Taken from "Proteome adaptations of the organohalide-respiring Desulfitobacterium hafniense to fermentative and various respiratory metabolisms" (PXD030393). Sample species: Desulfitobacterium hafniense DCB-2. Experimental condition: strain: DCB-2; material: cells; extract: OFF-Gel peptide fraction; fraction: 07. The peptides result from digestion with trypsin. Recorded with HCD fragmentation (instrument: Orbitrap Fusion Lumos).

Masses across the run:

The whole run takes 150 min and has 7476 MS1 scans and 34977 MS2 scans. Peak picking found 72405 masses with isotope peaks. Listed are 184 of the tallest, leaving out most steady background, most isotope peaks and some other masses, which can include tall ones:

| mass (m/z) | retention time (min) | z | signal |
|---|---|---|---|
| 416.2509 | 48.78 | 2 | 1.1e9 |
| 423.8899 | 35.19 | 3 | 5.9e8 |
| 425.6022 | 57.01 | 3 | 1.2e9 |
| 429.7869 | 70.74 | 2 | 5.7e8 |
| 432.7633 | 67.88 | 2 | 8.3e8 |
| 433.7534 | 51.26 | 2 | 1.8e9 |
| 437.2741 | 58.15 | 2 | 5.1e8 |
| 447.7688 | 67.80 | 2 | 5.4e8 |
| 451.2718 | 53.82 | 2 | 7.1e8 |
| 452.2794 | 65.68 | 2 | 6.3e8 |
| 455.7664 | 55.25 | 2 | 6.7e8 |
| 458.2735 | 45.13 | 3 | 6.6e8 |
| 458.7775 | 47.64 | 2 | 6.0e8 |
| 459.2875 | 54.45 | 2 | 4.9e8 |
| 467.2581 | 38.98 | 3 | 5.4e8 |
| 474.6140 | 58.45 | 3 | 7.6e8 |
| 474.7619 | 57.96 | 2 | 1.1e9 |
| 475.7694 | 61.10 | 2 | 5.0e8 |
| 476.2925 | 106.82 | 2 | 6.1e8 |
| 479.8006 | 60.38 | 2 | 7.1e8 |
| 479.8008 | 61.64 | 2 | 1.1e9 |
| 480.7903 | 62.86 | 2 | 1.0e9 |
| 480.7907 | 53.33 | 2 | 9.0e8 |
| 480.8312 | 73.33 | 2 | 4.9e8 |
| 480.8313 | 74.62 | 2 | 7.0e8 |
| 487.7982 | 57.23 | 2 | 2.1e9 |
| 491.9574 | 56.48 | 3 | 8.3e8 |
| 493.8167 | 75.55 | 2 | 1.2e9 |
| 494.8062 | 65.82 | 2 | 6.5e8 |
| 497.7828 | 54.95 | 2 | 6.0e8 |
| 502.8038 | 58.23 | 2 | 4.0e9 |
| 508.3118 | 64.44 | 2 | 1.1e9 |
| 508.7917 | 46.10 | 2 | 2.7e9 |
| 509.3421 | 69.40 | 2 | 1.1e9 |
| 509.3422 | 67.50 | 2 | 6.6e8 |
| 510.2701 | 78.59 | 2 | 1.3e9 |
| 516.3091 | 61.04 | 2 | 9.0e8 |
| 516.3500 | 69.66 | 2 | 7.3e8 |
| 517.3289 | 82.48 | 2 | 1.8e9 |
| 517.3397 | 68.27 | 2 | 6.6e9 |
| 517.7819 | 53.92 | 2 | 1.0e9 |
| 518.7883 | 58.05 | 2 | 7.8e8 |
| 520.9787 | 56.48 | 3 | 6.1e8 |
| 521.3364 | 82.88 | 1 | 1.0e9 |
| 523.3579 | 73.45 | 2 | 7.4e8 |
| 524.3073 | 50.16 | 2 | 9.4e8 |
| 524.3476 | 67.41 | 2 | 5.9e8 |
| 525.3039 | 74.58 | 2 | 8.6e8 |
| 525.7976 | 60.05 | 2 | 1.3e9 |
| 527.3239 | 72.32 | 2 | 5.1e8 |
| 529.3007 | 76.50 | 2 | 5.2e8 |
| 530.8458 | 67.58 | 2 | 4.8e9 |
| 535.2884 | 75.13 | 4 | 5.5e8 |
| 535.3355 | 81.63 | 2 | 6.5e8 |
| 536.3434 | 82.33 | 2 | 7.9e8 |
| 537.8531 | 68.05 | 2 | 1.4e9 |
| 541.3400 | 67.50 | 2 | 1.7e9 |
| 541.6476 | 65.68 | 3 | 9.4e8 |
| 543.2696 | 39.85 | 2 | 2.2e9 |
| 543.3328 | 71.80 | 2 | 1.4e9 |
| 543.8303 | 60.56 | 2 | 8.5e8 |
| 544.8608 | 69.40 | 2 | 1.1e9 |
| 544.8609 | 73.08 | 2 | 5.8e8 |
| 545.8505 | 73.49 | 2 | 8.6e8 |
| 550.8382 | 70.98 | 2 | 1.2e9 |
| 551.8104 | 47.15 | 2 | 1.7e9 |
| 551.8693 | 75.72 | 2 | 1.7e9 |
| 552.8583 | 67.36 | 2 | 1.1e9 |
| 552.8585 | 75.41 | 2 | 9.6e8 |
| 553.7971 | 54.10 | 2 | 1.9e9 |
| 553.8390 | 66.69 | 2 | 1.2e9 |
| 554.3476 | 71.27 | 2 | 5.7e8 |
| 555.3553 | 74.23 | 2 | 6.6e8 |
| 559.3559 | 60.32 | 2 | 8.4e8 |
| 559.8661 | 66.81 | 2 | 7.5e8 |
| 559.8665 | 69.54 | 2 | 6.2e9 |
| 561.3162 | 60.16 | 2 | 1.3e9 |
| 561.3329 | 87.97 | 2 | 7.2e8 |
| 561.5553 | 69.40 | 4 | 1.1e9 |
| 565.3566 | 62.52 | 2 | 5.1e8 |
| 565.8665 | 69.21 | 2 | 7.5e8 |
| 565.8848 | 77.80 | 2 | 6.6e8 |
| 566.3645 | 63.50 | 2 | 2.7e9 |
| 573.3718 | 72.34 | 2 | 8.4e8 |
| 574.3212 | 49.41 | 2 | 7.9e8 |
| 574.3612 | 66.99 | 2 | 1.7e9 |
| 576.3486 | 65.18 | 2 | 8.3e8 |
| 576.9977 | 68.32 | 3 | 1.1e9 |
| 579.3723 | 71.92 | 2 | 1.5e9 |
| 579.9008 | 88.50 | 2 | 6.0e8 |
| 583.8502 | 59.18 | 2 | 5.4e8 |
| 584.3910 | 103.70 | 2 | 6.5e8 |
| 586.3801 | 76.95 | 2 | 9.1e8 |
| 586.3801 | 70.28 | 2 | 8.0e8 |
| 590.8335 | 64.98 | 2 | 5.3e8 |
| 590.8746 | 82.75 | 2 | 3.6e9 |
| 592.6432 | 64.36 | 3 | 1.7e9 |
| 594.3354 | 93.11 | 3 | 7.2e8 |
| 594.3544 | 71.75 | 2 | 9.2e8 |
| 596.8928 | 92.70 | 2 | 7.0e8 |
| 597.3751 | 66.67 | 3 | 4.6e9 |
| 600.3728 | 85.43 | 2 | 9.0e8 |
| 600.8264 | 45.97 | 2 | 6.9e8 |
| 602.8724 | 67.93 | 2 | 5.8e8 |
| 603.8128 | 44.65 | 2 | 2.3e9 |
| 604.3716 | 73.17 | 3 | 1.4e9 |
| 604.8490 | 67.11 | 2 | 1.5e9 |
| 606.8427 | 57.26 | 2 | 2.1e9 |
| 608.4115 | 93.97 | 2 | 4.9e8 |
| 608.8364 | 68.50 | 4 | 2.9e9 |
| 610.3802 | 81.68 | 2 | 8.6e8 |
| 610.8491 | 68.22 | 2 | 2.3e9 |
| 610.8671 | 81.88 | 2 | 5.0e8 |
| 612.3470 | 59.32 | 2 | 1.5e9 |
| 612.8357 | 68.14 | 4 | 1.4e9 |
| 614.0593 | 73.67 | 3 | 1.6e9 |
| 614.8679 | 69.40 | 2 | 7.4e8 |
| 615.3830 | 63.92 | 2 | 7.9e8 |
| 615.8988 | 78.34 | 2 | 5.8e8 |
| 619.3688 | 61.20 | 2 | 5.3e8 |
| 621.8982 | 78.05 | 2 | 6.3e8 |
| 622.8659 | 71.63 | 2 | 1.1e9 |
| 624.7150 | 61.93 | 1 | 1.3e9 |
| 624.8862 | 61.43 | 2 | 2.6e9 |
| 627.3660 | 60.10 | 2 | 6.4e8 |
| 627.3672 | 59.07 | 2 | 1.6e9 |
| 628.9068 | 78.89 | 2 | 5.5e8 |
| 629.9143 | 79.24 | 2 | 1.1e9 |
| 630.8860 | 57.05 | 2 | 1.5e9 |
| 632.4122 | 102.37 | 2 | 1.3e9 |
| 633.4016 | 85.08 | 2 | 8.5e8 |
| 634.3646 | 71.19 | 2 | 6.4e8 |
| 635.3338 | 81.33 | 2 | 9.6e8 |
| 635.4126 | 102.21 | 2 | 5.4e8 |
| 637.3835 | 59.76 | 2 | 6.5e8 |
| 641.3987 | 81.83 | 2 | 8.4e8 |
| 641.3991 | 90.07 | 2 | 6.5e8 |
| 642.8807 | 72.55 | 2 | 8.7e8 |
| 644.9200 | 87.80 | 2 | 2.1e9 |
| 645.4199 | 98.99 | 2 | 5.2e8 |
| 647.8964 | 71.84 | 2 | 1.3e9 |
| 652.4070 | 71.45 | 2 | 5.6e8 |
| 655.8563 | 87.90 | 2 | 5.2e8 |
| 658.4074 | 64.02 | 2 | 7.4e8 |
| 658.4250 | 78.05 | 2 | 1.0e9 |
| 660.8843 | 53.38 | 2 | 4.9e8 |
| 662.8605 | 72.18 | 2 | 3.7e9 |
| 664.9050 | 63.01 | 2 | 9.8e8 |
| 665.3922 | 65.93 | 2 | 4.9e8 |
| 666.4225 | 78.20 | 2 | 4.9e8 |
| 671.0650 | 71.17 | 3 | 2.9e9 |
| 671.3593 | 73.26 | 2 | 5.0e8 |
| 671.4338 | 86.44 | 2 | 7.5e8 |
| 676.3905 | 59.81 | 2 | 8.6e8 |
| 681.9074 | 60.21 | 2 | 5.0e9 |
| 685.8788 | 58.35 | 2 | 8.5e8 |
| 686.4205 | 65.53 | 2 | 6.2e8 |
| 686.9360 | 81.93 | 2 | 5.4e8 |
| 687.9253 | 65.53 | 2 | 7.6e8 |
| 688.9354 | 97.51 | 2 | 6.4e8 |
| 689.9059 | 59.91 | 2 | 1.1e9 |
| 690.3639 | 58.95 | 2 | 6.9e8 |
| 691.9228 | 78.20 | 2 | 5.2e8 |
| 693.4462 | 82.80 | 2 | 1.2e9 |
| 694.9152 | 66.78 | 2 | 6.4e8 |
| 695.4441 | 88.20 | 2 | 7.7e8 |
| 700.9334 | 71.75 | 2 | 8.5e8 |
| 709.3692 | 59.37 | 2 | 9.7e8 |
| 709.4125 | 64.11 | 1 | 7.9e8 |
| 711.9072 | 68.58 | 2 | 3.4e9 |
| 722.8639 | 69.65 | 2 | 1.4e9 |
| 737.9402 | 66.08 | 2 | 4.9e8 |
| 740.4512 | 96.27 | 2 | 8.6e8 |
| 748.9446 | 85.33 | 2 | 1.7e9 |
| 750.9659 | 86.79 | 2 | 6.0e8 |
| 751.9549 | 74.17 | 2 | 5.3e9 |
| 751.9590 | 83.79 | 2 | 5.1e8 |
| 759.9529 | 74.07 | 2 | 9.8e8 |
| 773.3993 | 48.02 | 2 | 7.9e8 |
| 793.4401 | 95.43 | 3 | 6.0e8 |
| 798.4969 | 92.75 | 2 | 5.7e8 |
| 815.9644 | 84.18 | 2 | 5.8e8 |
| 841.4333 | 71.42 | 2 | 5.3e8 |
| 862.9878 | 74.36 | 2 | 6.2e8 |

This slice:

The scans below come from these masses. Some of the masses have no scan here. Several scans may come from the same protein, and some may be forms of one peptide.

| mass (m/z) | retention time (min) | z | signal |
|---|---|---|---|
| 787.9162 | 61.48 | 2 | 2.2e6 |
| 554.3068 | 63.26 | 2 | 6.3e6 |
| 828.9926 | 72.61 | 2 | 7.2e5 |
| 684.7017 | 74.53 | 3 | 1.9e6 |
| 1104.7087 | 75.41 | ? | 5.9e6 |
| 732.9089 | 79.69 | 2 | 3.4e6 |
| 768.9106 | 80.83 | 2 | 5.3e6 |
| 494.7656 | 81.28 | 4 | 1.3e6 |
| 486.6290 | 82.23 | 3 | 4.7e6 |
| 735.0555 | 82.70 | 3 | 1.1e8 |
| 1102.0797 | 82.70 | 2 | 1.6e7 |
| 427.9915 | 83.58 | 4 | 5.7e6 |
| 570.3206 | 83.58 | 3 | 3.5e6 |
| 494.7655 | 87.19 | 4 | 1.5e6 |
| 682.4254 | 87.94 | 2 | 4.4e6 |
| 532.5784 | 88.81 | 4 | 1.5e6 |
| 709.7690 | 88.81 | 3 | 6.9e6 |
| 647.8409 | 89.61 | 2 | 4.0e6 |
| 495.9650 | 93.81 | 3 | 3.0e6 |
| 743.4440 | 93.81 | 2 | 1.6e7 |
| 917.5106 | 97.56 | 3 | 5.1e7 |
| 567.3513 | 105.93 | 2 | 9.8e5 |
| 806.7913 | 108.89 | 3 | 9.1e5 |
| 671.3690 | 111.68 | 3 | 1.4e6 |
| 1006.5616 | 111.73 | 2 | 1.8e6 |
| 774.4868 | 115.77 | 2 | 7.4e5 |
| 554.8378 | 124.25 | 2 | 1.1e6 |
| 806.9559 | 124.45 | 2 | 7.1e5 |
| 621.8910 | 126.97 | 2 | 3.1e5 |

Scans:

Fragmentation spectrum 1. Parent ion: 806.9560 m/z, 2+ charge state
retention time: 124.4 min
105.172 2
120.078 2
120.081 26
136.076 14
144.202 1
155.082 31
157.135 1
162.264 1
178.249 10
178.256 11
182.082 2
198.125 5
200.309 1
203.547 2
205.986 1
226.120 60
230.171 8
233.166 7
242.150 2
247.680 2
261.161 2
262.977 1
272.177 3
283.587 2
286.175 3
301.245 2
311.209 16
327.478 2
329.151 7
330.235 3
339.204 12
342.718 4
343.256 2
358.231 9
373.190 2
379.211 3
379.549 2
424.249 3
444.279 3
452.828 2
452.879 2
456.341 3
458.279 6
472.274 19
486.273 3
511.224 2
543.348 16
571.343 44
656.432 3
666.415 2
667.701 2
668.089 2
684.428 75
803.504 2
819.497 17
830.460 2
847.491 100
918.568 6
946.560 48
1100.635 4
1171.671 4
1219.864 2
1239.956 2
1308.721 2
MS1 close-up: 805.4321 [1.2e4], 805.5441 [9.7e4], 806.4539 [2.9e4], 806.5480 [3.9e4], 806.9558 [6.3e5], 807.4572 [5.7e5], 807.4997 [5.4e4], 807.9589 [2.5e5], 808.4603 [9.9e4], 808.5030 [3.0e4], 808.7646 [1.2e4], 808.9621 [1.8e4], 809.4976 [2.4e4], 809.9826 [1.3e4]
Possible identities:
#1 (+229.16)-QNVLYVPGALFY	confident
Source protein: Putative transcriptional regulator, GntR family (Dhaf_3288, B8G2F6)
Fragment assignments: y1 (182.08), y2 (329.15), b1 (358.23), b2 (472.27), b3 (571.34), b4 (684.43), b5 (847.49), b6 (946.56), b8 (1100.64), b9 (1171.67), b4-H2O (666.42), b5-NH3 (830.46), a1 (330.24), a2 (444.28), a3 (543.35), a4 (656.43), a5 (819.50), a6 (918.57), internal PG (155.08), internal PGA (226.12), internal LF-CO (233.17), internal GAL (242.15), internal LF (261.16), internal PGAL (339.20), internal PGALF (486.27), imm. F (120.08), imm. Y (136.08), tag ion (230.17)

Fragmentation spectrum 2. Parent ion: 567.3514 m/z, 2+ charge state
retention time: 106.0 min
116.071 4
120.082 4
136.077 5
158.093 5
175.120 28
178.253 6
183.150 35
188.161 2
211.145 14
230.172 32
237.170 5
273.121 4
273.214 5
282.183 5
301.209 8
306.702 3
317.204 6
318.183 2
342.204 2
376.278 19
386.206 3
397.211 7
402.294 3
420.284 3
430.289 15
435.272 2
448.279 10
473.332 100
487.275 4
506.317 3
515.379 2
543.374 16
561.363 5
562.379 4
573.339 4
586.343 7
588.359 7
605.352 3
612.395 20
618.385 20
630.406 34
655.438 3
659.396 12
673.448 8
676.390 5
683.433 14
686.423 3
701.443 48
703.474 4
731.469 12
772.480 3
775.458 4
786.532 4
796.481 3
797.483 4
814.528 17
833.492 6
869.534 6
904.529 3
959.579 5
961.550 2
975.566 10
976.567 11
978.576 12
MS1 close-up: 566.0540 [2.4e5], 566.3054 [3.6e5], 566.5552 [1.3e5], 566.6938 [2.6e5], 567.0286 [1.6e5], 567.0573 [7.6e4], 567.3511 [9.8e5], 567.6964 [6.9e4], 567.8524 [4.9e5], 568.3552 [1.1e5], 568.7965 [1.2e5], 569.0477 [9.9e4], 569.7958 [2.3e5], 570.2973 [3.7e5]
Possible identities:
#1 (+229.16)-AFLGLLN(+0.98)R	confident
Source protein: Rubrerythrin (Dhaf_4567, B8FWS0)
Fragment assignments: y1 (175.12), y5 (573.34), y6 (686.42), y7 (833.49), b1 (301.21), b2 (448.28), b3 (561.36), b4 (618.39), b5 (731.47), b7 (959.58), y1-NH3 (158.09), y2-NH3 (273.12), y3-NH3 (386.21), a1 (273.21), a2 (420.28), a5 (703.47), imm. F (120.08), tag ion (230.17)

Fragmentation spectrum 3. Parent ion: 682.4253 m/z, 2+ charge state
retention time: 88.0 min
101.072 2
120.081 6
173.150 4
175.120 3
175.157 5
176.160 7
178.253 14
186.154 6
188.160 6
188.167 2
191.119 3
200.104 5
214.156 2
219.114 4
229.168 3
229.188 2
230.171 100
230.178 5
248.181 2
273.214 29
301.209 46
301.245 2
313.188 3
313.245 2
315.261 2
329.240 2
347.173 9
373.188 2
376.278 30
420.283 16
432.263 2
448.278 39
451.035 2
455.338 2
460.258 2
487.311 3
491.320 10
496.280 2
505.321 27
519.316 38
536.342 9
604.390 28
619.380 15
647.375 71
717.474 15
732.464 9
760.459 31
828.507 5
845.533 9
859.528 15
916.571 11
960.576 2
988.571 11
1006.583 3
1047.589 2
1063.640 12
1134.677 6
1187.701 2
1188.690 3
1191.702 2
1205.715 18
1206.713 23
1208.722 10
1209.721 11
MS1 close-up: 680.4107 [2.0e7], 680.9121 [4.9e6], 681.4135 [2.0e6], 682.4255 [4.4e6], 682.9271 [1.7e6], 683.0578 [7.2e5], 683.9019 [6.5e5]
Possible identities:
#1 (+229.16)-AFAQIVEK(+229.16)	confident
Source protein: Arsenite-activated ATPase ArsA (Dhaf_1189, B8G132)
Fragment assignments: y1 (376.28), y2 (505.32), y3 (604.39), y4 (717.47), y5 (845.53), y6 (916.57), y7 (1063.64), b1 (301.21), b2 (448.28), b3 (519.32), b4 (647.38), b5 (760.46), b6 (859.53), b7 (988.57), y2-H2O (487.31), y5-NH3 (828.51), a1 (273.21), a2 (420.28), a3 (491.32), a4 (619.38), a5 (732.46), a7 (960.58), internal FA-CO (191.12), internal AQ (200.10), internal FA (219.11), internal AQI (313.19), internal FAQ (347.17), internal FAQI (460.26), imm. Q (101.07), imm. F (120.08), tag ion (230.17)

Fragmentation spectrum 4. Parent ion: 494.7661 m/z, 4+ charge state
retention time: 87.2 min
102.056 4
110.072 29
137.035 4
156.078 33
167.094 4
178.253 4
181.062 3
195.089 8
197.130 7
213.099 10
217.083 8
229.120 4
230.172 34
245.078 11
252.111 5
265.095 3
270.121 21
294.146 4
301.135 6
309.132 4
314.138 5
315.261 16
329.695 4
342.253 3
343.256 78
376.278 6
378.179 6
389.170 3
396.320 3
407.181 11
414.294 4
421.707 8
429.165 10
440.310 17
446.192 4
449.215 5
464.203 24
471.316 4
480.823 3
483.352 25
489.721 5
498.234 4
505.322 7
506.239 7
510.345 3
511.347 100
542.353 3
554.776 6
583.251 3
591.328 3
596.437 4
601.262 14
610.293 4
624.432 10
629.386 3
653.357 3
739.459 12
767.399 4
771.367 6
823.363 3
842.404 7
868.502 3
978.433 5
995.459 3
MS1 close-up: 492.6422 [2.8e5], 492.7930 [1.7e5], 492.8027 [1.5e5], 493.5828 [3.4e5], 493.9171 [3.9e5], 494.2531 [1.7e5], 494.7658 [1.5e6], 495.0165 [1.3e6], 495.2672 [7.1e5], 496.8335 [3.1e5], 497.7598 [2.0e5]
Possible identities:
#1 (+229.16)-LPALDEIH(+15.99)AGLHGHGGH	probable
Source protein: Dinitrogenase iron-molybdenum cofactor biosynthesis protein (Dhaf_1982, B8FRA7)
Fragment assignments: y1 (156.08), y2 (213.10), y3 (270.12), y4 (407.18), y5 (464.20), y6 (601.26), y6²⁺ (301.14), y8 (771.37), y9 (842.40), y9²⁺ (421.71), y10 (995.46), y10²⁺ (498.23), y11²⁺ (554.78), b1 (343.26), b2 (440.31), b3 (511.35), b4 (624.43), b5 (739.46), b6 (868.50), y2-H2O (195.09), y3-H2O (252.11), y4-H2O (389.17), y12-H2O²⁺ (610.29), a1 (315.26), a3 (483.35), a4 (596.44), internal DE-CO (217.08), internal LD (229.12), internal DE (245.08), internal GHGG (309.13), imm. E (102.06), imm. H (110.07), tag ion (230.17)

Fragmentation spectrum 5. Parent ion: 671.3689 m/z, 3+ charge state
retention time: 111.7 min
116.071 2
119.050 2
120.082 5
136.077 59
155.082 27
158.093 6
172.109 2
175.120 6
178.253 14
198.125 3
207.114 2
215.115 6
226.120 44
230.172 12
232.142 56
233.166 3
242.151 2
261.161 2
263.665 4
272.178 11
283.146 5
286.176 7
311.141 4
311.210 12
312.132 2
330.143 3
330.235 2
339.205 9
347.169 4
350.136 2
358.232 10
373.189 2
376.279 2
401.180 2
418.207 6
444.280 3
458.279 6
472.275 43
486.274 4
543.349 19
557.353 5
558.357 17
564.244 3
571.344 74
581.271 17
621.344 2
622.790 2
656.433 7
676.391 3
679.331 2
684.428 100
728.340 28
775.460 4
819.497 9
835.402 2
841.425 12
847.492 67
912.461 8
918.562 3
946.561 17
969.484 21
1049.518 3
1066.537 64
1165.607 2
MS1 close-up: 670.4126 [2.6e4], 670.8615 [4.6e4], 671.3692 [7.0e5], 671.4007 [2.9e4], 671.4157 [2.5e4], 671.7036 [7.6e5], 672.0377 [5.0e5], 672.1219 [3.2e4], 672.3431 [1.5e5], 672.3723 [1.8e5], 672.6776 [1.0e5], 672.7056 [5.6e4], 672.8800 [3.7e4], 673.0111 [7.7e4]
Relative to scan 1, the neutral mass is about 399.19 Da heavier. Shared peaks include that scan's b1, b2, b3, b4, b5 and b6. Shifted by that mass: that scan's y1 to 581.27 (y5 here), y2 to 728.34 (y6 here).
Possible identities:
#1 (+229.16)-QNVLYVPGALFYADGR	confident
Source protein: Putative transcriptional regulator, GntR family (Dhaf_3288, B8G2F6)
Fragment assignments: y1 (175.12), y2 (232.14), y3 (347.17), y4 (418.21), y5 (581.27), y6 (728.34), y7 (841.43), y8 (912.46), y9 (969.48), y10 (1066.54), y11 (1165.61), b1 (358.23), b2 (472.28), b3 (571.34), b4 (684.43), b5 (847.49), b6 (946.56), y1-NH3 (158.09), y2-NH3 (215.12), y3-NH3 (330.14), y4-NH3 (401.18), y5-NH3 (564.24), y10-NH3 (1049.52), a1 (330.24), a2 (444.28), a3 (543.35), a4 (656.43), a5 (819.50), a6 (918.56), internal PG (155.08), internal PGA (226.12), internal LF-CO (233.17), internal GAL (242.15), internal LF (261.16), internal FY-CO (283.15), internal FY (311.14), internal PGAL (339.21), internal YAD (350.14), internal PGALF (486.27), imm. F (120.08), imm. Y (136.08), tag ion (230.17)

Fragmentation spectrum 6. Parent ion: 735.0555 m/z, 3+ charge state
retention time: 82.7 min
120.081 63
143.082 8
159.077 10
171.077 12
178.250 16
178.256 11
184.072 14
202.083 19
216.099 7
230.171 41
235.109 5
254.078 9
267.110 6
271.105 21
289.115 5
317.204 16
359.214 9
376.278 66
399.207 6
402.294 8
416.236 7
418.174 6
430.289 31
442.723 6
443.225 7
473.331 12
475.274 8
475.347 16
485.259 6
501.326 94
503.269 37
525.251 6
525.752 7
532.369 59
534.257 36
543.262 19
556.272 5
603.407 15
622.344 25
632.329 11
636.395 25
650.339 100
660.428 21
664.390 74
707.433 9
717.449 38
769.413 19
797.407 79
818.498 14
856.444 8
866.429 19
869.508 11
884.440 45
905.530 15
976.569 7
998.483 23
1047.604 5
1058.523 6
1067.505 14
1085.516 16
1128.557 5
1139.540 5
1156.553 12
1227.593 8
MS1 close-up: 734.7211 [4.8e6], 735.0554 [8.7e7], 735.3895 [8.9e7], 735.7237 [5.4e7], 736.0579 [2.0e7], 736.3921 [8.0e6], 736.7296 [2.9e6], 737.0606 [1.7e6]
Possible identities:
#1 (+229.16)-EGSFFSNSAAASTGGAGVK(+229.16)	confident
Source protein: Dinitrogenase iron-molybdenum cofactor biosynthesis protein (Dhaf_1982, B8FRA7)
Fragment assignments: y1 (376.28), y2 (475.35), y3 (532.37), y4 (603.41), y5 (660.43), y6 (717.45), y7 (818.50), y8 (905.53), y9 (976.57), y10 (1047.60), b1 (359.21), b2 (416.24), b3 (503.27), b4 (650.34), b5 (797.41), b6 (884.44), b7 (998.48), b8 (1085.52), b9 (1156.55), b10 (1227.59), b3-H2O (485.26), b4-H2O (632.33), b6-H2O (866.43), b8-H2O (1067.51), a3 (475.27), a4 (622.34), a5 (769.41), a6 (856.44), a9 (1128.56), internal AA (143.08), internal SA (159.08), internal SN-H2O (184.07), internal SN (202.08), internal TGG (216.10), internal SF (235.11), internal SNS-H2O (271.11), internal SNS (289.12), imm. F (120.08), tag ion (230.17)

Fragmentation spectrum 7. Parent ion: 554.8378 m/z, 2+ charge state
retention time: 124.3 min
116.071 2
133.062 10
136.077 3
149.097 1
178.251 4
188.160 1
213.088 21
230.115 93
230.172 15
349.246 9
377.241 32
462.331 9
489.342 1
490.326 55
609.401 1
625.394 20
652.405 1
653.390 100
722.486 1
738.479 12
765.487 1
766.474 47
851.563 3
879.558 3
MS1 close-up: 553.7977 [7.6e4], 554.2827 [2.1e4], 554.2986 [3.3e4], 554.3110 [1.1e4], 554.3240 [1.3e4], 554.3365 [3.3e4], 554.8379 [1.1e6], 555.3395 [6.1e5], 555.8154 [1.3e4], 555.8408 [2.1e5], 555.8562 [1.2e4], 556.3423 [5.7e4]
Possible identities:
#1 (+229.16)-FLYLIPN	confident
Source protein: Putative transcriptional regulator, GntR family (Dhaf_3288, B8G2F6)
Fragment assignments: y1 (133.06), y2 (230.12), b1 (377.24), b2 (490.33), b3 (653.39), b4 (766.47), b5 (879.56), y2-NH3 (213.09), a1 (349.25), a2 (462.33), a3 (625.39), a4 (738.48), a5 (851.56), imm. Y (136.08), tag ion (230.17)

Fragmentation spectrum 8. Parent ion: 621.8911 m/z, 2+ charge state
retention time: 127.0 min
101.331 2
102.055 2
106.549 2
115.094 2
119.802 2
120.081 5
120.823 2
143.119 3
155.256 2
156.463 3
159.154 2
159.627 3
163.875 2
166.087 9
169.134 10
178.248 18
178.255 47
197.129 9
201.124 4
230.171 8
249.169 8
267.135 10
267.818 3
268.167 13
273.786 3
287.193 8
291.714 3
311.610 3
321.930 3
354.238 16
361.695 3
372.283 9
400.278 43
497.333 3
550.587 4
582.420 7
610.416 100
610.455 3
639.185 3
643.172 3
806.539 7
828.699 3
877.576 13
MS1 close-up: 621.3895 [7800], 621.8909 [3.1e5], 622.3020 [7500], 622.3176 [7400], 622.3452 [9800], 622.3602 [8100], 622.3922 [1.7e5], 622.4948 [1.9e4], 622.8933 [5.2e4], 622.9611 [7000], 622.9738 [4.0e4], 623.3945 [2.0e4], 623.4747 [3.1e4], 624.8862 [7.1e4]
Possible identities:
#1 (+229.16)-GIPLPVAVTF	confident
Source protein: Permease (Dhaf_0047, B8FY11)
Fragment assignments: y1 (166.09), y2 (267.14), b1 (287.19), b2 (400.28), b3 (497.33), b4 (610.42), b6 (806.54), b7 (877.58), a2 (372.28), a4 (582.42), internal PV-CO (169.13), internal PV (197.13), internal VT (201.12), internal PVA (268.17), imm. F (120.08), tag ion (230.17)

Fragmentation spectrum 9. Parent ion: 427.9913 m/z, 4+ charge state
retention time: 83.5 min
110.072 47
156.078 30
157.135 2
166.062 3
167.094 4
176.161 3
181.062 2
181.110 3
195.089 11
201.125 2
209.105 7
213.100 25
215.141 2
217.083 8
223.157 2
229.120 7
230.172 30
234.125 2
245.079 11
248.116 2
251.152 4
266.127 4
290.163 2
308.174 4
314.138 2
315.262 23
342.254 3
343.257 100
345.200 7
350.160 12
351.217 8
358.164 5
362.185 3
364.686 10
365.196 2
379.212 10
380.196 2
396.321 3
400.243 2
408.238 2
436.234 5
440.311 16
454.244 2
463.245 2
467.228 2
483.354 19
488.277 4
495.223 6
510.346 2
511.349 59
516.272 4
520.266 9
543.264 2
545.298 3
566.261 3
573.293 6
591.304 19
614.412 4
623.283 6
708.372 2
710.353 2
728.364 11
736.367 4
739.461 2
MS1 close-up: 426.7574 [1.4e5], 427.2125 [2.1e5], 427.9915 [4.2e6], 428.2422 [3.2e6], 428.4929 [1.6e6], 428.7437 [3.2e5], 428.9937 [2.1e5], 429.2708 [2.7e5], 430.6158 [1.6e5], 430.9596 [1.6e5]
Against scan 4, the neutral mass is about 267.10 Da lighter. The peaks in common include scan 4's b1, b2, b3, b5, y1 and y2. Shifted by that mass, divided by the ion's charge: that scan's y10 to 728.36 (y7 here), y10²⁺ to 364.69 (y7²⁺ here).
Possible identities:
#1 (+229.16)-LPALDEIHAGLHGH	confident
Source protein: Dinitrogenase iron-molybdenum cofactor biosynthesis protein (Dhaf_1982, B8FRA7)
Fragment assignments: y1 (156.08), y2 (213.10), y3 (350.16), y4 (463.25), y5 (520.27), y6 (591.30), y7 (728.36), y7²⁺ (364.69), y10²⁺ (543.26), b1 (343.26), b2 (440.31), b3 (511.35), b5 (739.46), y2-H2O (195.09), a1 (315.26), a3 (483.35), internal HA-CO (181.11), internal LD-CO (201.13), internal HA (209.11), internal DE-CO (217.08), internal IH-CO (223.16), internal LD (229.12), internal DE (245.08), internal IH (251.15), internal HAG (266.13), internal GLH (308.17), internal LDE (358.16), internal EIH-H2O (362.19), internal GLHG (365.20), internal IHAG (379.21), internal EIH (380.20), internal DEIH (495.22), imm. H (110.07), tag ion (230.17)

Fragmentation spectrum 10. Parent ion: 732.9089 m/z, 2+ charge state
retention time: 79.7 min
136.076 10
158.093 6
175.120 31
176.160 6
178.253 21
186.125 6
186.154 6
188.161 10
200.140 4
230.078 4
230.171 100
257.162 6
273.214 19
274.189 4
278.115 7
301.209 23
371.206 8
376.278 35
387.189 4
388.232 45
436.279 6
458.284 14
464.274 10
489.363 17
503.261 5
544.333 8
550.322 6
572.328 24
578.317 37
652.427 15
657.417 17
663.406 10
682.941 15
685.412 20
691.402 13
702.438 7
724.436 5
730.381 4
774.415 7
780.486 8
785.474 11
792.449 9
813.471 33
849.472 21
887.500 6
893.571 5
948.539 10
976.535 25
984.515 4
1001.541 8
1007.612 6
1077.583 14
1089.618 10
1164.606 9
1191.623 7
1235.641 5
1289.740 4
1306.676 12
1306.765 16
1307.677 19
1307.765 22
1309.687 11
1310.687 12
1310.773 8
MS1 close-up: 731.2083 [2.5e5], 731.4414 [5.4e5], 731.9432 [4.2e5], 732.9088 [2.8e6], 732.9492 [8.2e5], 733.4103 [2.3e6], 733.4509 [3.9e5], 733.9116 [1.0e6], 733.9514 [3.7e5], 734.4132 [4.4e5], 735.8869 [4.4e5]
Possible identities:
#1 (+229.16)-AYNITGIDNVR	confident
Source protein: Arsenite-activated ATPase ArsA (Dhaf_1189, B8G132)
Fragment assignments: y1 (175.12), y2 (274.19), y3 (388.23), y4 (503.26), y7 (774.42), y8 (887.50), y9 (1001.54), y10 (1164.61), b1 (301.21), b2 (464.27), b3 (578.32), b4 (691.40), b5 (792.45), b6 (849.47), b8 (1077.58), b9 (1191.62), y1-NH3 (158.09), y2-NH3 (257.16), y3-NH3 (371.21), y9-NH3 (984.52), a1 (273.21), a2 (436.28), a3 (550.32), a4 (663.41), internal TGID (387.19), imm. Y (136.08), tag ion (230.17)

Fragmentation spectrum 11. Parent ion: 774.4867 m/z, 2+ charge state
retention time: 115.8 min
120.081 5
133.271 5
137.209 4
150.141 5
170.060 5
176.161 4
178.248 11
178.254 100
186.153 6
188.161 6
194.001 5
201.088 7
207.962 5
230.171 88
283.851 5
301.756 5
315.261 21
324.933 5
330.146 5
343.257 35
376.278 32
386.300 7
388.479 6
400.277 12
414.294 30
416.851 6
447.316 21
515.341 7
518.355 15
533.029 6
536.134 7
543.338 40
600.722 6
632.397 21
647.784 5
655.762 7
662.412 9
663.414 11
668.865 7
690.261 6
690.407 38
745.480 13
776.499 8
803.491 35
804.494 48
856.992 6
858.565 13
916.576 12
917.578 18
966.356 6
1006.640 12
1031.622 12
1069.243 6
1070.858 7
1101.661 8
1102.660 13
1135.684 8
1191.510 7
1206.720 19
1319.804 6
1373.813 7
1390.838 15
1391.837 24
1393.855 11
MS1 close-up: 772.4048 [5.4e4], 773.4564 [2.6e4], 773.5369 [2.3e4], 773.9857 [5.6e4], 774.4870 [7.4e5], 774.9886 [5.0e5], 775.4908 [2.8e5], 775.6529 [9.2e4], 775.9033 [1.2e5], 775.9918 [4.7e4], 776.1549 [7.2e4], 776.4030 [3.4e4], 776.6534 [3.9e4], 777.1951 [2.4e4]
Possible identities:
#1 (+229.16)-LAEFLINAAK(+229.16)	confident
Source protein: Transcriptional regulator, Crp/Fnr family (Dhaf_3790, B8FRP6)
Fragment assignments: y1 (376.28), y2 (447.32), y3 (518.36), y4 (632.40), y5 (745.48), y6 (858.57), b1 (343.26), b2 (414.29), b3 (543.34), b4 (690.41), b5 (803.49), b6 (916.58), b8 (1101.66), a1 (315.26), a2 (386.30), a3 (515.34), a4 (662.41), imm. F (120.08), tag ion (230.17)

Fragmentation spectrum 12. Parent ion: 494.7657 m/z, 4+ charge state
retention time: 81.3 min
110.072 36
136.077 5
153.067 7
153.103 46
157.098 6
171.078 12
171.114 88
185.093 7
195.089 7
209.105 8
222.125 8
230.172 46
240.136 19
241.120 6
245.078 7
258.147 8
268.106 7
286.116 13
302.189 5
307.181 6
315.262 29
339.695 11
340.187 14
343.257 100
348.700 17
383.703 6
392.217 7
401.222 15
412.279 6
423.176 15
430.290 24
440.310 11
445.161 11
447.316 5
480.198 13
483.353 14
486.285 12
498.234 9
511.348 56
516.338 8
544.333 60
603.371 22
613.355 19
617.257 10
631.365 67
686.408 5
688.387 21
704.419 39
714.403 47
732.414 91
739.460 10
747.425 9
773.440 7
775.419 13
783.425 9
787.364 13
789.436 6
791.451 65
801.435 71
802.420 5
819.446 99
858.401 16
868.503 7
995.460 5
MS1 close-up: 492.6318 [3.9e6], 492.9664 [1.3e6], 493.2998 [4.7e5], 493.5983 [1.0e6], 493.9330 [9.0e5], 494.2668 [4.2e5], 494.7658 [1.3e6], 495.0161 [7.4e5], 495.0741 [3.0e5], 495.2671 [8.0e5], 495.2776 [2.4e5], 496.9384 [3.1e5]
Same precursor as scan 4, but 6 min earlier. A modification may sit on another residue here, which would move the fragments between the two sites. Recurring here: scan 4's b1, b2, b3, b5, b6, y10 and y10²⁺.
Possible identities:
#1 (+229.16)-LPALDEIHAGLHGHGGH(+15.99)	likely
Source protein: Dinitrogenase iron-molybdenum cofactor biosynthesis protein (Dhaf_1982, B8FRA7), if the peptide is right
Fragment assignments: y3 (286.12), y4 (423.18), y5 (480.20), y6 (617.26), y8 (787.36), y9 (858.40), y10 (995.46), y10²⁺ (498.23), b1 (343.26), b2 (440.31), b3 (511.35), b5 (739.46), b6 (868.50), y3-H2O (268.11), a1 (315.26), a3 (483.35), imm. H (110.07), tag ion (230.17)

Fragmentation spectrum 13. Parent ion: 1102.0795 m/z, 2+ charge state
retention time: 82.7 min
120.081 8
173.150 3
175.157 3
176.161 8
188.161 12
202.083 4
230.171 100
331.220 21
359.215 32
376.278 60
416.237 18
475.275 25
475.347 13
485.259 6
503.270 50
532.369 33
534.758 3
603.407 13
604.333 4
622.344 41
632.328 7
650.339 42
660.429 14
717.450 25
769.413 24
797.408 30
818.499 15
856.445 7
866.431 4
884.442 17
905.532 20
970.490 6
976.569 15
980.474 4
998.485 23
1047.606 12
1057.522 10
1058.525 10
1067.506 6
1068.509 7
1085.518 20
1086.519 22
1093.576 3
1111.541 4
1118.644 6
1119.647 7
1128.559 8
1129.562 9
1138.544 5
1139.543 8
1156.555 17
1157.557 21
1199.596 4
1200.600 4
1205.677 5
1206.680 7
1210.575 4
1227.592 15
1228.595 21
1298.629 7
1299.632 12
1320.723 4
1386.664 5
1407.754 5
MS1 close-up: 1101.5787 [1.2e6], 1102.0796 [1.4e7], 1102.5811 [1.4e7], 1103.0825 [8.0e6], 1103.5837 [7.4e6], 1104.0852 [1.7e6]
Same neutral mass as scan 6, in a different charge state and at about the same time. Recurring here: scan 6's y3, y4, y5, y6, y7, y8, y9 and y10.
Possible identities:
#1 (+229.16)-EGSFFSNSAAASTGGAGVK(+229.16)	confident
Source protein: Dinitrogenase iron-molybdenum cofactor biosynthesis protein (Dhaf_1982, B8FRA7)
Fragment assignments: y1 (376.28), y2 (475.35), y3 (532.37), y4 (603.41), y5 (660.43), y6 (717.45), y7 (818.50), y8 (905.53), y9 (976.57), y10 (1047.61), y11 (1118.64), y12 (1205.68), b1 (359.22), b2 (416.24), b3 (503.27), b4 (650.34), b5 (797.41), b6 (884.44), b7 (998.49), b8 (1085.52), b9 (1156.56), b10 (1227.59), b11 (1298.63), b3-H2O (485.26), b4-H2O (632.33), b6-H2O (866.43), b7-H2O (980.47), b8-H2O (1067.51), b9-H2O (1138.54), b10-NH3 (1210.58), a1 (331.22), a3 (475.28), a4 (622.34), a5 (769.41), a6 (856.45), a7 (970.49), a8 (1057.52), a9 (1128.56), a10 (1199.60), parent-NH3²⁺ (1093.58), internal SN (202.08), imm. F (120.08), tag ion (230.17), a8 13C (1058.53), b8-H2O 13C (1068.51), b8 13C (1086.52), y11 13C (1119.65), a9 13C (1129.56), b9 13C (1157.56), a10 13C (1200.60), b10 13C (1228.60)

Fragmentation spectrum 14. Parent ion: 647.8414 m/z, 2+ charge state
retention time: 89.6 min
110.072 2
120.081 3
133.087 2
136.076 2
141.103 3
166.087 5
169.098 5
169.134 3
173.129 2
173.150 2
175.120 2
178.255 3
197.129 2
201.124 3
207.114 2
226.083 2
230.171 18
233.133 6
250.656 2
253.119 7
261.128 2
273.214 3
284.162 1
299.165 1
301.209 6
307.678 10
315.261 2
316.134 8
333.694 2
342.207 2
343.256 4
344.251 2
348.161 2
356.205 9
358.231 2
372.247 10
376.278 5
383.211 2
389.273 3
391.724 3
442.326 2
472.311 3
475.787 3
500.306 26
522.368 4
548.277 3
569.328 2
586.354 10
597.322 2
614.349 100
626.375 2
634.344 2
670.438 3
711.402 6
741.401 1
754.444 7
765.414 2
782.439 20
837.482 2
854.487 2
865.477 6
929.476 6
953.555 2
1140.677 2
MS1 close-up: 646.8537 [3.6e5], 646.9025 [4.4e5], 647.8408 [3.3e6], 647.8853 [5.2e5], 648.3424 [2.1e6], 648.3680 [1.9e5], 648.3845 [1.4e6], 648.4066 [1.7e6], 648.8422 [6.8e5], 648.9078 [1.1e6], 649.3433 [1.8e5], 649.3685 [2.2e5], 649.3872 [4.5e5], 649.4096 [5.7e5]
Possible identities:
#1 (+229.16)-AAQNPAM(+15.99)ISF	confident
Source protein: Putative transcriptional regulator, GntR family (Dhaf_3288, B8G2F6)
Fragment assignments: y1 (166.09), y2 (253.12), b1 (301.21), b2 (372.25), b3 (500.31), b4 (614.35), b5 (711.40), b6 (782.44), b7 (929.48), b4-NH3 (597.32), b6-NH3 (765.41), b7-CH4SO (865.48), a1 (273.21), a2 (344.25), a3 (472.31), a4 (586.35), a6 (754.44), internal PA-CO (141.10), internal PA (169.10), internal IS-CO (173.13), internal IS (201.12), internal M(+15.99)I-CO (233.13), internal M(+15.99)I (261.13), internal PAM(+15.99) (316.13), internal M(+15.99)IS (348.16), imm. F (120.08), tag ion (230.17)

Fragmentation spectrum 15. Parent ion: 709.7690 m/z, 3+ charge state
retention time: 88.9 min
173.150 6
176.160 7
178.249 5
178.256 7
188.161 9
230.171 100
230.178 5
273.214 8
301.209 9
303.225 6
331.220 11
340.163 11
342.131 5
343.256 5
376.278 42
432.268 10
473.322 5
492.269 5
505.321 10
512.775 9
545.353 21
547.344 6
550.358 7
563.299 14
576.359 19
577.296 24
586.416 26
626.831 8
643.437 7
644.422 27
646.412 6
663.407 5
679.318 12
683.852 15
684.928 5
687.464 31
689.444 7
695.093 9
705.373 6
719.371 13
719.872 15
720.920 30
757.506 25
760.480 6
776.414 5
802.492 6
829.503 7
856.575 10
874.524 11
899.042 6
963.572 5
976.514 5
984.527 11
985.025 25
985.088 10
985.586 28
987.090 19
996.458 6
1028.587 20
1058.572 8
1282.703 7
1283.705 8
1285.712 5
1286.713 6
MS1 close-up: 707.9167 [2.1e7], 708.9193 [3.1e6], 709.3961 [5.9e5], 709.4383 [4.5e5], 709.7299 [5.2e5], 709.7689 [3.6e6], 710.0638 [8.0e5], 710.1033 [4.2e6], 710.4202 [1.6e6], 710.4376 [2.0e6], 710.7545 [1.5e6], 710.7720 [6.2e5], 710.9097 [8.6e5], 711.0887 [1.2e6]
Possible identities:
#1 (+229.16)-TTLVLVSRPEDTPLK(+229.16)	confident
Source protein: Arsenite-activated ATPase ArsA (Dhaf_1189, B8G132)
Fragment assignments: y1 (376.28), y3 (586.42), y4 (687.46), y5 (802.49), y7 (1028.59), y14²⁺ (899.04), b1 (331.22), b2 (432.27), b3 (545.35), b4 (644.42), b5 (757.51), b6 (856.58), b8²⁺ (550.36), b10²⁺ (663.41), b11²⁺ (720.92), a1 (303.23), internal PED (342.13), tag ion (230.17)

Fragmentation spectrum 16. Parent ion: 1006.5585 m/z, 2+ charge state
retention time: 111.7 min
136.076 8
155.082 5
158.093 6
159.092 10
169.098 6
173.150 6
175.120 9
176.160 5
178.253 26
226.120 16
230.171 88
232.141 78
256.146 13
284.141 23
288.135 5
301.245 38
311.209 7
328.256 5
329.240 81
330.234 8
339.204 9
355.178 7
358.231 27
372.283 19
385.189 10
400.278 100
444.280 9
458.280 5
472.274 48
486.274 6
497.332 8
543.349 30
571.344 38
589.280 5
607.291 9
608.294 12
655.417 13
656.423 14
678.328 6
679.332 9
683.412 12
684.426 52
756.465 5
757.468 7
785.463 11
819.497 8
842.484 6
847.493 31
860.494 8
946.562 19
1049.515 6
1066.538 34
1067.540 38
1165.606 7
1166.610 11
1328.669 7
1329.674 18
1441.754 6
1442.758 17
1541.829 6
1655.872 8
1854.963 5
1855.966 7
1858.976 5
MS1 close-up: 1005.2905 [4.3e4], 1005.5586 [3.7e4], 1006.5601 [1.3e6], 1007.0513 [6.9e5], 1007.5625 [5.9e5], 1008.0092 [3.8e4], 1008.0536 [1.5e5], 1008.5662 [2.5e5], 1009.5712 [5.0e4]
The same neutral mass as scan 5, at another charge and at about the same time. Recurring here: that scan's b3, b4, b5, b6, y1, y2, y10 and y11.
Possible identities:
#1 (+229.16)-QNVLYVPGALFYADGR	probable
Source protein: Putative transcriptional regulator, GntR family (Dhaf_3288, B8G2F6)
Fragment assignments: y1 (175.12), y2 (232.14), y10 (1066.54), y11 (1165.61), y12 (1328.67), y13 (1441.75), b1 (358.23), b2 (472.27), b3 (571.34), b4 (684.43), b5 (847.49), b6 (946.56), y1-NH3 (158.09), y10-NH3 (1049.52), a1 (330.23), a2 (444.28), a3 (543.35), a5 (819.50), internal PGA (226.12), internal PGAL (339.20), internal PGALF (486.27), imm. Y (136.08), tag ion (230.17), y10 13C (1067.54)

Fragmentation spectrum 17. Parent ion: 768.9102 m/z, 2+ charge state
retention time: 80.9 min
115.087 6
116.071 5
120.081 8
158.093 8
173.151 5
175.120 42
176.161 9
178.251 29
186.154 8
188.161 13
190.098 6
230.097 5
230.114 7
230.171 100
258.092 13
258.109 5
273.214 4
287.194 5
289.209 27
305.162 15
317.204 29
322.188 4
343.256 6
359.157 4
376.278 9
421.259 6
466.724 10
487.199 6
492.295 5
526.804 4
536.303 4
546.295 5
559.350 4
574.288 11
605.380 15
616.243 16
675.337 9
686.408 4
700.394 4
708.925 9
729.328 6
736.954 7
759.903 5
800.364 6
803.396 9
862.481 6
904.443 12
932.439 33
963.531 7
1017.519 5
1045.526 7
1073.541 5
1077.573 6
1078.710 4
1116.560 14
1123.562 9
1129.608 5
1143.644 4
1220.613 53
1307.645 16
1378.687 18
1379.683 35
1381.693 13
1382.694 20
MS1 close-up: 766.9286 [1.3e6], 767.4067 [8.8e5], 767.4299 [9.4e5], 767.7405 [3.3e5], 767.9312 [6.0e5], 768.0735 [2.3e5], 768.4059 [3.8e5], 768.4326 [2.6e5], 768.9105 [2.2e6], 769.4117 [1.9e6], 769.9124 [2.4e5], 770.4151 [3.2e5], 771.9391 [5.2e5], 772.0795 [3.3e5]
Possible identities:
#1 (+229.16)-SPC(+57.02)TQEIAVFR	confident
Source protein: Arsenite-activated ATPase ArsA (Dhaf_1189, B8G132)
Fragment assignments: y1 (175.12), y2 (322.19), y3 (421.26), y4 (492.30), y5 (605.38), y7 (862.48), y8 (963.53), y9 (1123.56), y10 (1220.61), b1 (317.20), b3 (574.29), b4 (675.34), b5 (803.40), b6 (932.44), b7 (1045.53), b8 (1116.56), y1-NH3 (158.09), y2-NH3 (305.16), a1 (289.21), a3 (546.30), a6 (904.44), parent-H2O²⁺ (759.90), internal PC(+57.02)-CO (230.10), internal TQ (230.11), internal PC(+57.02) (258.09), internal QE (258.11), internal TQE (359.16), internal PC(+57.02)TQ (487.20), internal PC(+57.02)TQE (616.24), internal PC(+57.02)TQEI (729.33), imm. F (120.08), tag ion (230.17)

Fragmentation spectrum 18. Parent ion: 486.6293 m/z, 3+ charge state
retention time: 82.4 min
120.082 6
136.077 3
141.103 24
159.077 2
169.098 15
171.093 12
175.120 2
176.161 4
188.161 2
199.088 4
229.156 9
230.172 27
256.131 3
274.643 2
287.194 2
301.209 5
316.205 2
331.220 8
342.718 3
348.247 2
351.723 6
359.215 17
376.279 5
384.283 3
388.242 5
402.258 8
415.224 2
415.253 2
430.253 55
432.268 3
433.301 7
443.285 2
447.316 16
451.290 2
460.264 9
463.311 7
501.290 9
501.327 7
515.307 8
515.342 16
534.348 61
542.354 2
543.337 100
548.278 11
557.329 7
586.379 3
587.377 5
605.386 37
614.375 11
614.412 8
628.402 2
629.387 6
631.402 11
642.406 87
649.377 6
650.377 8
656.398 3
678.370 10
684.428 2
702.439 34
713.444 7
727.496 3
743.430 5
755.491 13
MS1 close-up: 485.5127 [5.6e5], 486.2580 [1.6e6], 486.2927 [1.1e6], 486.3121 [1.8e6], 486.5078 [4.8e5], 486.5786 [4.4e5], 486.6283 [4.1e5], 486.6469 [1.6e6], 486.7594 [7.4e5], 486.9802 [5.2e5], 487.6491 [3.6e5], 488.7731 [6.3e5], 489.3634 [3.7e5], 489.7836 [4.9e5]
Possible identities: no reliable match

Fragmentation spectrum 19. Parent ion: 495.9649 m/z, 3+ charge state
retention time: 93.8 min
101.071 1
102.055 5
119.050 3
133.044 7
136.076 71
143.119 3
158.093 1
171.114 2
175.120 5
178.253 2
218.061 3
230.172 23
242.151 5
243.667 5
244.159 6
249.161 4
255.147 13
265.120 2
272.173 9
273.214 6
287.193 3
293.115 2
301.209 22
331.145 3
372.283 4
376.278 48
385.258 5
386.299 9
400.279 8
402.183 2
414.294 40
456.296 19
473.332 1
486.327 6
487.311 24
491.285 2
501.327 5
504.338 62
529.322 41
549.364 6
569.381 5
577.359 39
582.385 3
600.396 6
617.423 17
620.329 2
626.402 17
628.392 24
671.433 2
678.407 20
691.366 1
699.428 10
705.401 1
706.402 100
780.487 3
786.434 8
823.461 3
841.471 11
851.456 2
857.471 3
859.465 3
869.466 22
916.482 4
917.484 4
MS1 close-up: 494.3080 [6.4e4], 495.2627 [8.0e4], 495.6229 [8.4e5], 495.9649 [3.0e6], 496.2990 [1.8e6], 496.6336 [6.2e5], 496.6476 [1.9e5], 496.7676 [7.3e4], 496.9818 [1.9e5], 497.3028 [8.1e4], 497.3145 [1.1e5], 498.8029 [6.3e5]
Possible identities:
#1 (+229.16)-AIYEYLQK(+229.16)	confident
Source protein: Putative transcriptional regulator, GntR family (Dhaf_3288, B8G2F6)
Fragment assignments: y1 (376.28), y2 (504.34), y3 (617.42), y4 (780.49), b1 (301.21), b2 (414.29), b3 (577.36), b4 (706.40), b5 (869.47), y2-H2O (486.33), y2-NH3 (487.31), y2-NH3²⁺ (244.16), y3-NH3 (600.40), b5-H2O (851.46), a1 (273.21), a2 (386.30), a3 (549.36), a4 (678.41), a5 (841.47), internal LQ (242.15), internal YE-CO (265.12), internal YE (293.12), imm. Q (101.07), imm. E (102.06), imm. Y (136.08), tag ion (230.17)
Probably co-isolated: (+229.16)-GIEVAC(+57.02)GLALPR [z=3] - y1 (175.12), y2 (272.17), y3 (385.26), b2 (400.28), y4 (456.30), b3 (529.32), y5 (569.38), y6 (626.40), b4 (628.39), b5 (699.43), y7 (786.43), y8 (857.47), b6 (859.47), b7 (916.48)

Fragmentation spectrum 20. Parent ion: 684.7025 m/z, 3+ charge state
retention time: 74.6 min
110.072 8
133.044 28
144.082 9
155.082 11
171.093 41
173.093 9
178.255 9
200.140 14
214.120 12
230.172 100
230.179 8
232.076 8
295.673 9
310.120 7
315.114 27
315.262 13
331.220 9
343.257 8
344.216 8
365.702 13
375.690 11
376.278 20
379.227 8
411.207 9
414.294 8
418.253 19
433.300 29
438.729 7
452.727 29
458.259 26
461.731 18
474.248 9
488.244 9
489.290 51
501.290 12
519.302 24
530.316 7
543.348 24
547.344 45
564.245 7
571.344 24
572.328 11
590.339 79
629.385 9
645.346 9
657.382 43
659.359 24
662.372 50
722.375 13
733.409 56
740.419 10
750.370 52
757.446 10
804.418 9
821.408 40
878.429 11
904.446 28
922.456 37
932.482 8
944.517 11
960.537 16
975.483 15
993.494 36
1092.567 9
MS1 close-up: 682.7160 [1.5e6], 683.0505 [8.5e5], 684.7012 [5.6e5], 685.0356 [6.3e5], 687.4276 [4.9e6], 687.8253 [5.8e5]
Possible identities:
#1 (+229.16)-TSTAC(+57.02)ATAVNLADNGK(+229.16)	confident
Source protein: Arsenite-activated ATPase ArsA (Dhaf_1189, B8G132)
Fragment assignments: y1 (376.28), y2 (433.30), y3 (547.34), y4 (662.37), y5 (733.41), y7 (960.54), b1 (331.22), b2 (418.25), b3 (519.30), b4 (590.34), b5 (750.37), b6 (821.41), b7 (922.46), b8 (993.49), b9 (1092.57), y3-NH3 (530.32), y4-NH3 (645.35), b3-H2O (501.29), b4-H2O (572.33), b7-H2O (904.45), b8-H2O (975.48), a5 (722.38), internal TA-H2O (155.08), internal TA (173.09), internal VN (214.12), internal AC(+57.02) (232.08), imm. C(cam) (133.04), tag ion (230.17)

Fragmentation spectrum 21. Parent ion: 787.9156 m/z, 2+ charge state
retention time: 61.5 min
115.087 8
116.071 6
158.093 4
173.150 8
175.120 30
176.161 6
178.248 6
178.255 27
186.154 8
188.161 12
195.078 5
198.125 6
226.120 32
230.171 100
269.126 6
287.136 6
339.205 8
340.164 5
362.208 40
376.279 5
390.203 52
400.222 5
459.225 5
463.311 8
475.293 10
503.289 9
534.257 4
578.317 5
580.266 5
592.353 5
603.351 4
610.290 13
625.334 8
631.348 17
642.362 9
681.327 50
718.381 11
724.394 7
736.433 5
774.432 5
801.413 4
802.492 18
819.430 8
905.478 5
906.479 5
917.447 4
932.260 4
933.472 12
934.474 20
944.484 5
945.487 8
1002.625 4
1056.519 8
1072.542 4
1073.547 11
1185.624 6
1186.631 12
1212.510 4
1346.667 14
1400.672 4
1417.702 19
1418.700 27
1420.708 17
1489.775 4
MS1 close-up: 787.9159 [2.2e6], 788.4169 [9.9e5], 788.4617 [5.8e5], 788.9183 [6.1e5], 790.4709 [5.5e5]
Possible identities:
#1 (+229.16)-C(+57.02)LQSTNPQIER	confident
Source protein: Transcriptional regulator, CdaR (Dhaf_1182, B8G125)
Fragment assignments: y1 (175.12), y5 (642.36), y8 (944.48), y9 (1072.54), y10 (1185.62), b1 (390.20), b2 (503.29), b3 (631.35), b4 (718.38), b5 (819.43), b6 (933.47), y1-NH3 (158.09), y2-NH3 (287.14), y3-NH3 (400.22), y5-NH3 (625.33), b5-H2O (801.41), a1 (362.21), a2 (475.29), a3 (603.35), a6 (905.48), internal PQI (339.21), internal NPQ (340.16), tag ion (230.17), a6 13C (906.48)

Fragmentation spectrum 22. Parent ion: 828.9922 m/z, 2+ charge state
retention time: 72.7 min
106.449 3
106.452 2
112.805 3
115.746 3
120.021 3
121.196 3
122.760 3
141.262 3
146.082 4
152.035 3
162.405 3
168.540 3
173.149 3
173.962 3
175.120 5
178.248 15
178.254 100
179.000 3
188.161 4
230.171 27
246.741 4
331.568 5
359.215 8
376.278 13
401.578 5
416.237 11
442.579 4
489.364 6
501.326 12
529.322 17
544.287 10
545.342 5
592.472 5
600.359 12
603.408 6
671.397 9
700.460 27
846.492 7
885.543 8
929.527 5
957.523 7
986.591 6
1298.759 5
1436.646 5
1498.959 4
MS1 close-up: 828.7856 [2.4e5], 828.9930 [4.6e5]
Possible identities:
#1 (+229.16)-EGIAATGQPGGLK(+229.16)	confident
Source protein: DUF4179 domain-containing protein (Dhaf_2114, B8FS12)
Fragment assignments: y1 (376.28), y2 (489.36), y4 (603.41), y5 (700.46), y7 (885.54), y8 (986.59), b1 (359.22), b2 (416.24), b3 (529.32), b4 (600.36), b5 (671.40), b8 (957.52), a3 (501.33), a8 (929.53), tag ion (230.17)

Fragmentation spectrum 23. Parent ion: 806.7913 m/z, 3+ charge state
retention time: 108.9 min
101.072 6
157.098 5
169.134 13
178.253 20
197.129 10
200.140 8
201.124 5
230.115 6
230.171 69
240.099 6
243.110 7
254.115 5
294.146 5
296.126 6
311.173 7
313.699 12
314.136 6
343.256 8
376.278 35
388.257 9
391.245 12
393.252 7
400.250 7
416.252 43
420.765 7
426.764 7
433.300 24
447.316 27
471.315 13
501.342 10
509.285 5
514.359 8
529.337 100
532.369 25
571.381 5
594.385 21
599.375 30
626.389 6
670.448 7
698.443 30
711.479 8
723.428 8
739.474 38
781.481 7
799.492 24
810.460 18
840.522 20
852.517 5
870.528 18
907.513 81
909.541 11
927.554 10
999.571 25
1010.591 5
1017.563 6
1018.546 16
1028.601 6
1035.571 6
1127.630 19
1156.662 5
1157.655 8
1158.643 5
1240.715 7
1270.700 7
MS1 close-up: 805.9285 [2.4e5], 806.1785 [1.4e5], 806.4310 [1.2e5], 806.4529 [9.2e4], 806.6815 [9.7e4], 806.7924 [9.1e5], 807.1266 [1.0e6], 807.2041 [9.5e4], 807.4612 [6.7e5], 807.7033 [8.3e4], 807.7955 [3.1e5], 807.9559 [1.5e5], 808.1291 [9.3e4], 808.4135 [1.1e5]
Possible identities:
#1 (+229.16)-WIPITSTQNIQPSEFAK(+229.16)	confident
Source protein: Peptidoglycan glycosyltransferase RodA (rodA, B8FUS9)
Fragment assignments: y1 (376.28), y2 (447.32), y3 (594.39), y4 (723.43), y5 (810.46), y6 (907.51), y7 (1035.57), b1 (416.25), b2 (529.34), b3 (626.39), b4 (739.47), b5 (840.52), b6 (927.55), b7 (1028.60), b8 (1156.66), b9 (1270.70), y7-H2O (1017.56), y7-NH3 (1018.55), y7-H2O²⁺ (509.29), b6-H2O (909.54), b7-H2O (1010.59), a1 (388.26), a2 (501.34), a4 (711.48), internal TQ (230.12), internal QN (243.11), internal PSE-H2O (296.13), internal PSE (314.14), imm. Q (101.07), tag ion (230.17)

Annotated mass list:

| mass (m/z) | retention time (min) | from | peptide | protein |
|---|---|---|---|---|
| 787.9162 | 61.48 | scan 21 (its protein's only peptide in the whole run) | (+229.16)-C(+57.02)LQSTNPQIER | Transcriptional regulator, CdaR (B8G125) (rests on one peptide) |
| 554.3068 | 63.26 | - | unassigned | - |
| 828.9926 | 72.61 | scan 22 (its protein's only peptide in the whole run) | (+229.16)-EGIAATGQPGGLK(+229.16) | DUF4179 domain-containing protein (B8FS12) (rests on one peptide) |
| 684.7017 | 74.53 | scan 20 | (+229.16)-TSTAC(+57.02)ATAVNLADNGK(+229.16) | Arsenite-activated ATPase ArsA (B8G132) |
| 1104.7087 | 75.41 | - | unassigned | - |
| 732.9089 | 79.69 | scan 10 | (+229.16)-AYNITGIDNVR | Arsenite-activated ATPase ArsA (B8G132) |
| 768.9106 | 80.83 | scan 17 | (+229.16)-SPC(+57.02)TQEIAVFR | Arsenite-activated ATPase ArsA (B8G132) |
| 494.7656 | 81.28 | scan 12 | (+229.16)-LPALDEIHAGLHGHGGH(+15.99) (uncertain) | Dinitrogenase iron-molybdenum cofactor biosynthesis protein (B8FRA7), if the peptide is right |
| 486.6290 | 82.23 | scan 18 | unassigned | - |
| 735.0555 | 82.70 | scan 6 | (+229.16)-EGSFFSNSAAASTGGAGVK(+229.16) | Dinitrogenase iron-molybdenum cofactor biosynthesis protein (B8FRA7) |
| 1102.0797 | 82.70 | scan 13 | (+229.16)-EGSFFSNSAAASTGGAGVK(+229.16) | Dinitrogenase iron-molybdenum cofactor biosynthesis protein (B8FRA7) |
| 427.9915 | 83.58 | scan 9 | (+229.16)-LPALDEIHAGLHGH | Dinitrogenase iron-molybdenum cofactor biosynthesis protein (B8FRA7) |
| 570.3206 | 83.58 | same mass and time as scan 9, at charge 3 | (+229.16)-LPALDEIHAGLHGH | Dinitrogenase iron-molybdenum cofactor biosynthesis protein (B8FRA7) |
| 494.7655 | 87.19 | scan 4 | (+229.16)-LPALDEIH(+15.99)AGLHGHGGH | Dinitrogenase iron-molybdenum cofactor biosynthesis protein (B8FRA7) |
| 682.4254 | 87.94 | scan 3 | (+229.16)-AFAQIVEK(+229.16) | Arsenite-activated ATPase ArsA (B8G132) |
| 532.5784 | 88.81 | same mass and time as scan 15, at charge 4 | (+229.16)-TTLVLVSRPEDTPLK(+229.16) | Arsenite-activated ATPase ArsA (B8G132) |
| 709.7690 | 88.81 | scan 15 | (+229.16)-TTLVLVSRPEDTPLK(+229.16) | Arsenite-activated ATPase ArsA (B8G132) |
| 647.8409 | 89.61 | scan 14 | (+229.16)-AAQNPAM(+15.99)ISF | Putative transcriptional regulator, GntR family (B8G2F6) |
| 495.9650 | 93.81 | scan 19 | (+229.16)-AIYEYLQK(+229.16) | Putative transcriptional regulator, GntR family (B8G2F6) |
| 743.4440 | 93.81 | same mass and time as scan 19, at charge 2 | (+229.16)-AIYEYLQK(+229.16) | Putative transcriptional regulator, GntR family (B8G2F6) |
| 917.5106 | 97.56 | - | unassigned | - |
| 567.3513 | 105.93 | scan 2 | (+229.16)-AFLGLLN(+0.98)R | Rubrerythrin (B8FWS0) |
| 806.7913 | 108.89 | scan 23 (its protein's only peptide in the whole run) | (+229.16)-WIPITSTQNIQPSEFAK(+229.16) | rodA (rests on one peptide) |
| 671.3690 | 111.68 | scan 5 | (+229.16)-QNVLYVPGALFYADGR | Putative transcriptional regulator, GntR family (B8G2F6) |
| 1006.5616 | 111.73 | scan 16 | (+229.16)-QNVLYVPGALFYADGR | Putative transcriptional regulator, GntR family (B8G2F6) |
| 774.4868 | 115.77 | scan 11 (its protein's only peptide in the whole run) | (+229.16)-LAEFLINAAK(+229.16) | Transcriptional regulator, Crp/Fnr family (B8FRP6) (rests on one peptide) |
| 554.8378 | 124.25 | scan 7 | (+229.16)-FLYLIPN | Putative transcriptional regulator, GntR family (B8G2F6) |
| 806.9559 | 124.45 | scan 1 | (+229.16)-QNVLYVPGALFY | Putative transcriptional regulator, GntR family (B8G2F6) |
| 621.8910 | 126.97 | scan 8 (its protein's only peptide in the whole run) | (+229.16)-GIPLPVAVTF | Permease (B8FY11) (rests on one peptide) |

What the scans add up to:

- Scans 1, 5, 7, 14, 16 and 19: 5 peptides of Putative transcriptional regulator, GntR family (Dhaf_3288, B8G2F6). These scans cover residues 21-30, 163-169, 270-277 and 341-356 of its 386 residues.
- Scans 3, 10, 15, 17 and 20: 5 peptides of Arsenite-activated ATPase ArsA (Dhaf_1189, B8G132). These scans cover residues 26-41, 203-217, 280-290 and 417-435 of its 578 residues.
- Scans 4, 6, 9 and 13: 3 peptides of Dinitrogenase iron-molybdenum cofactor biosynthesis protein (Dhaf_1982, B8FRA7). These scans cover residues 35-53 and 106-122 of its 122 residues. Scan 12 may belong here too.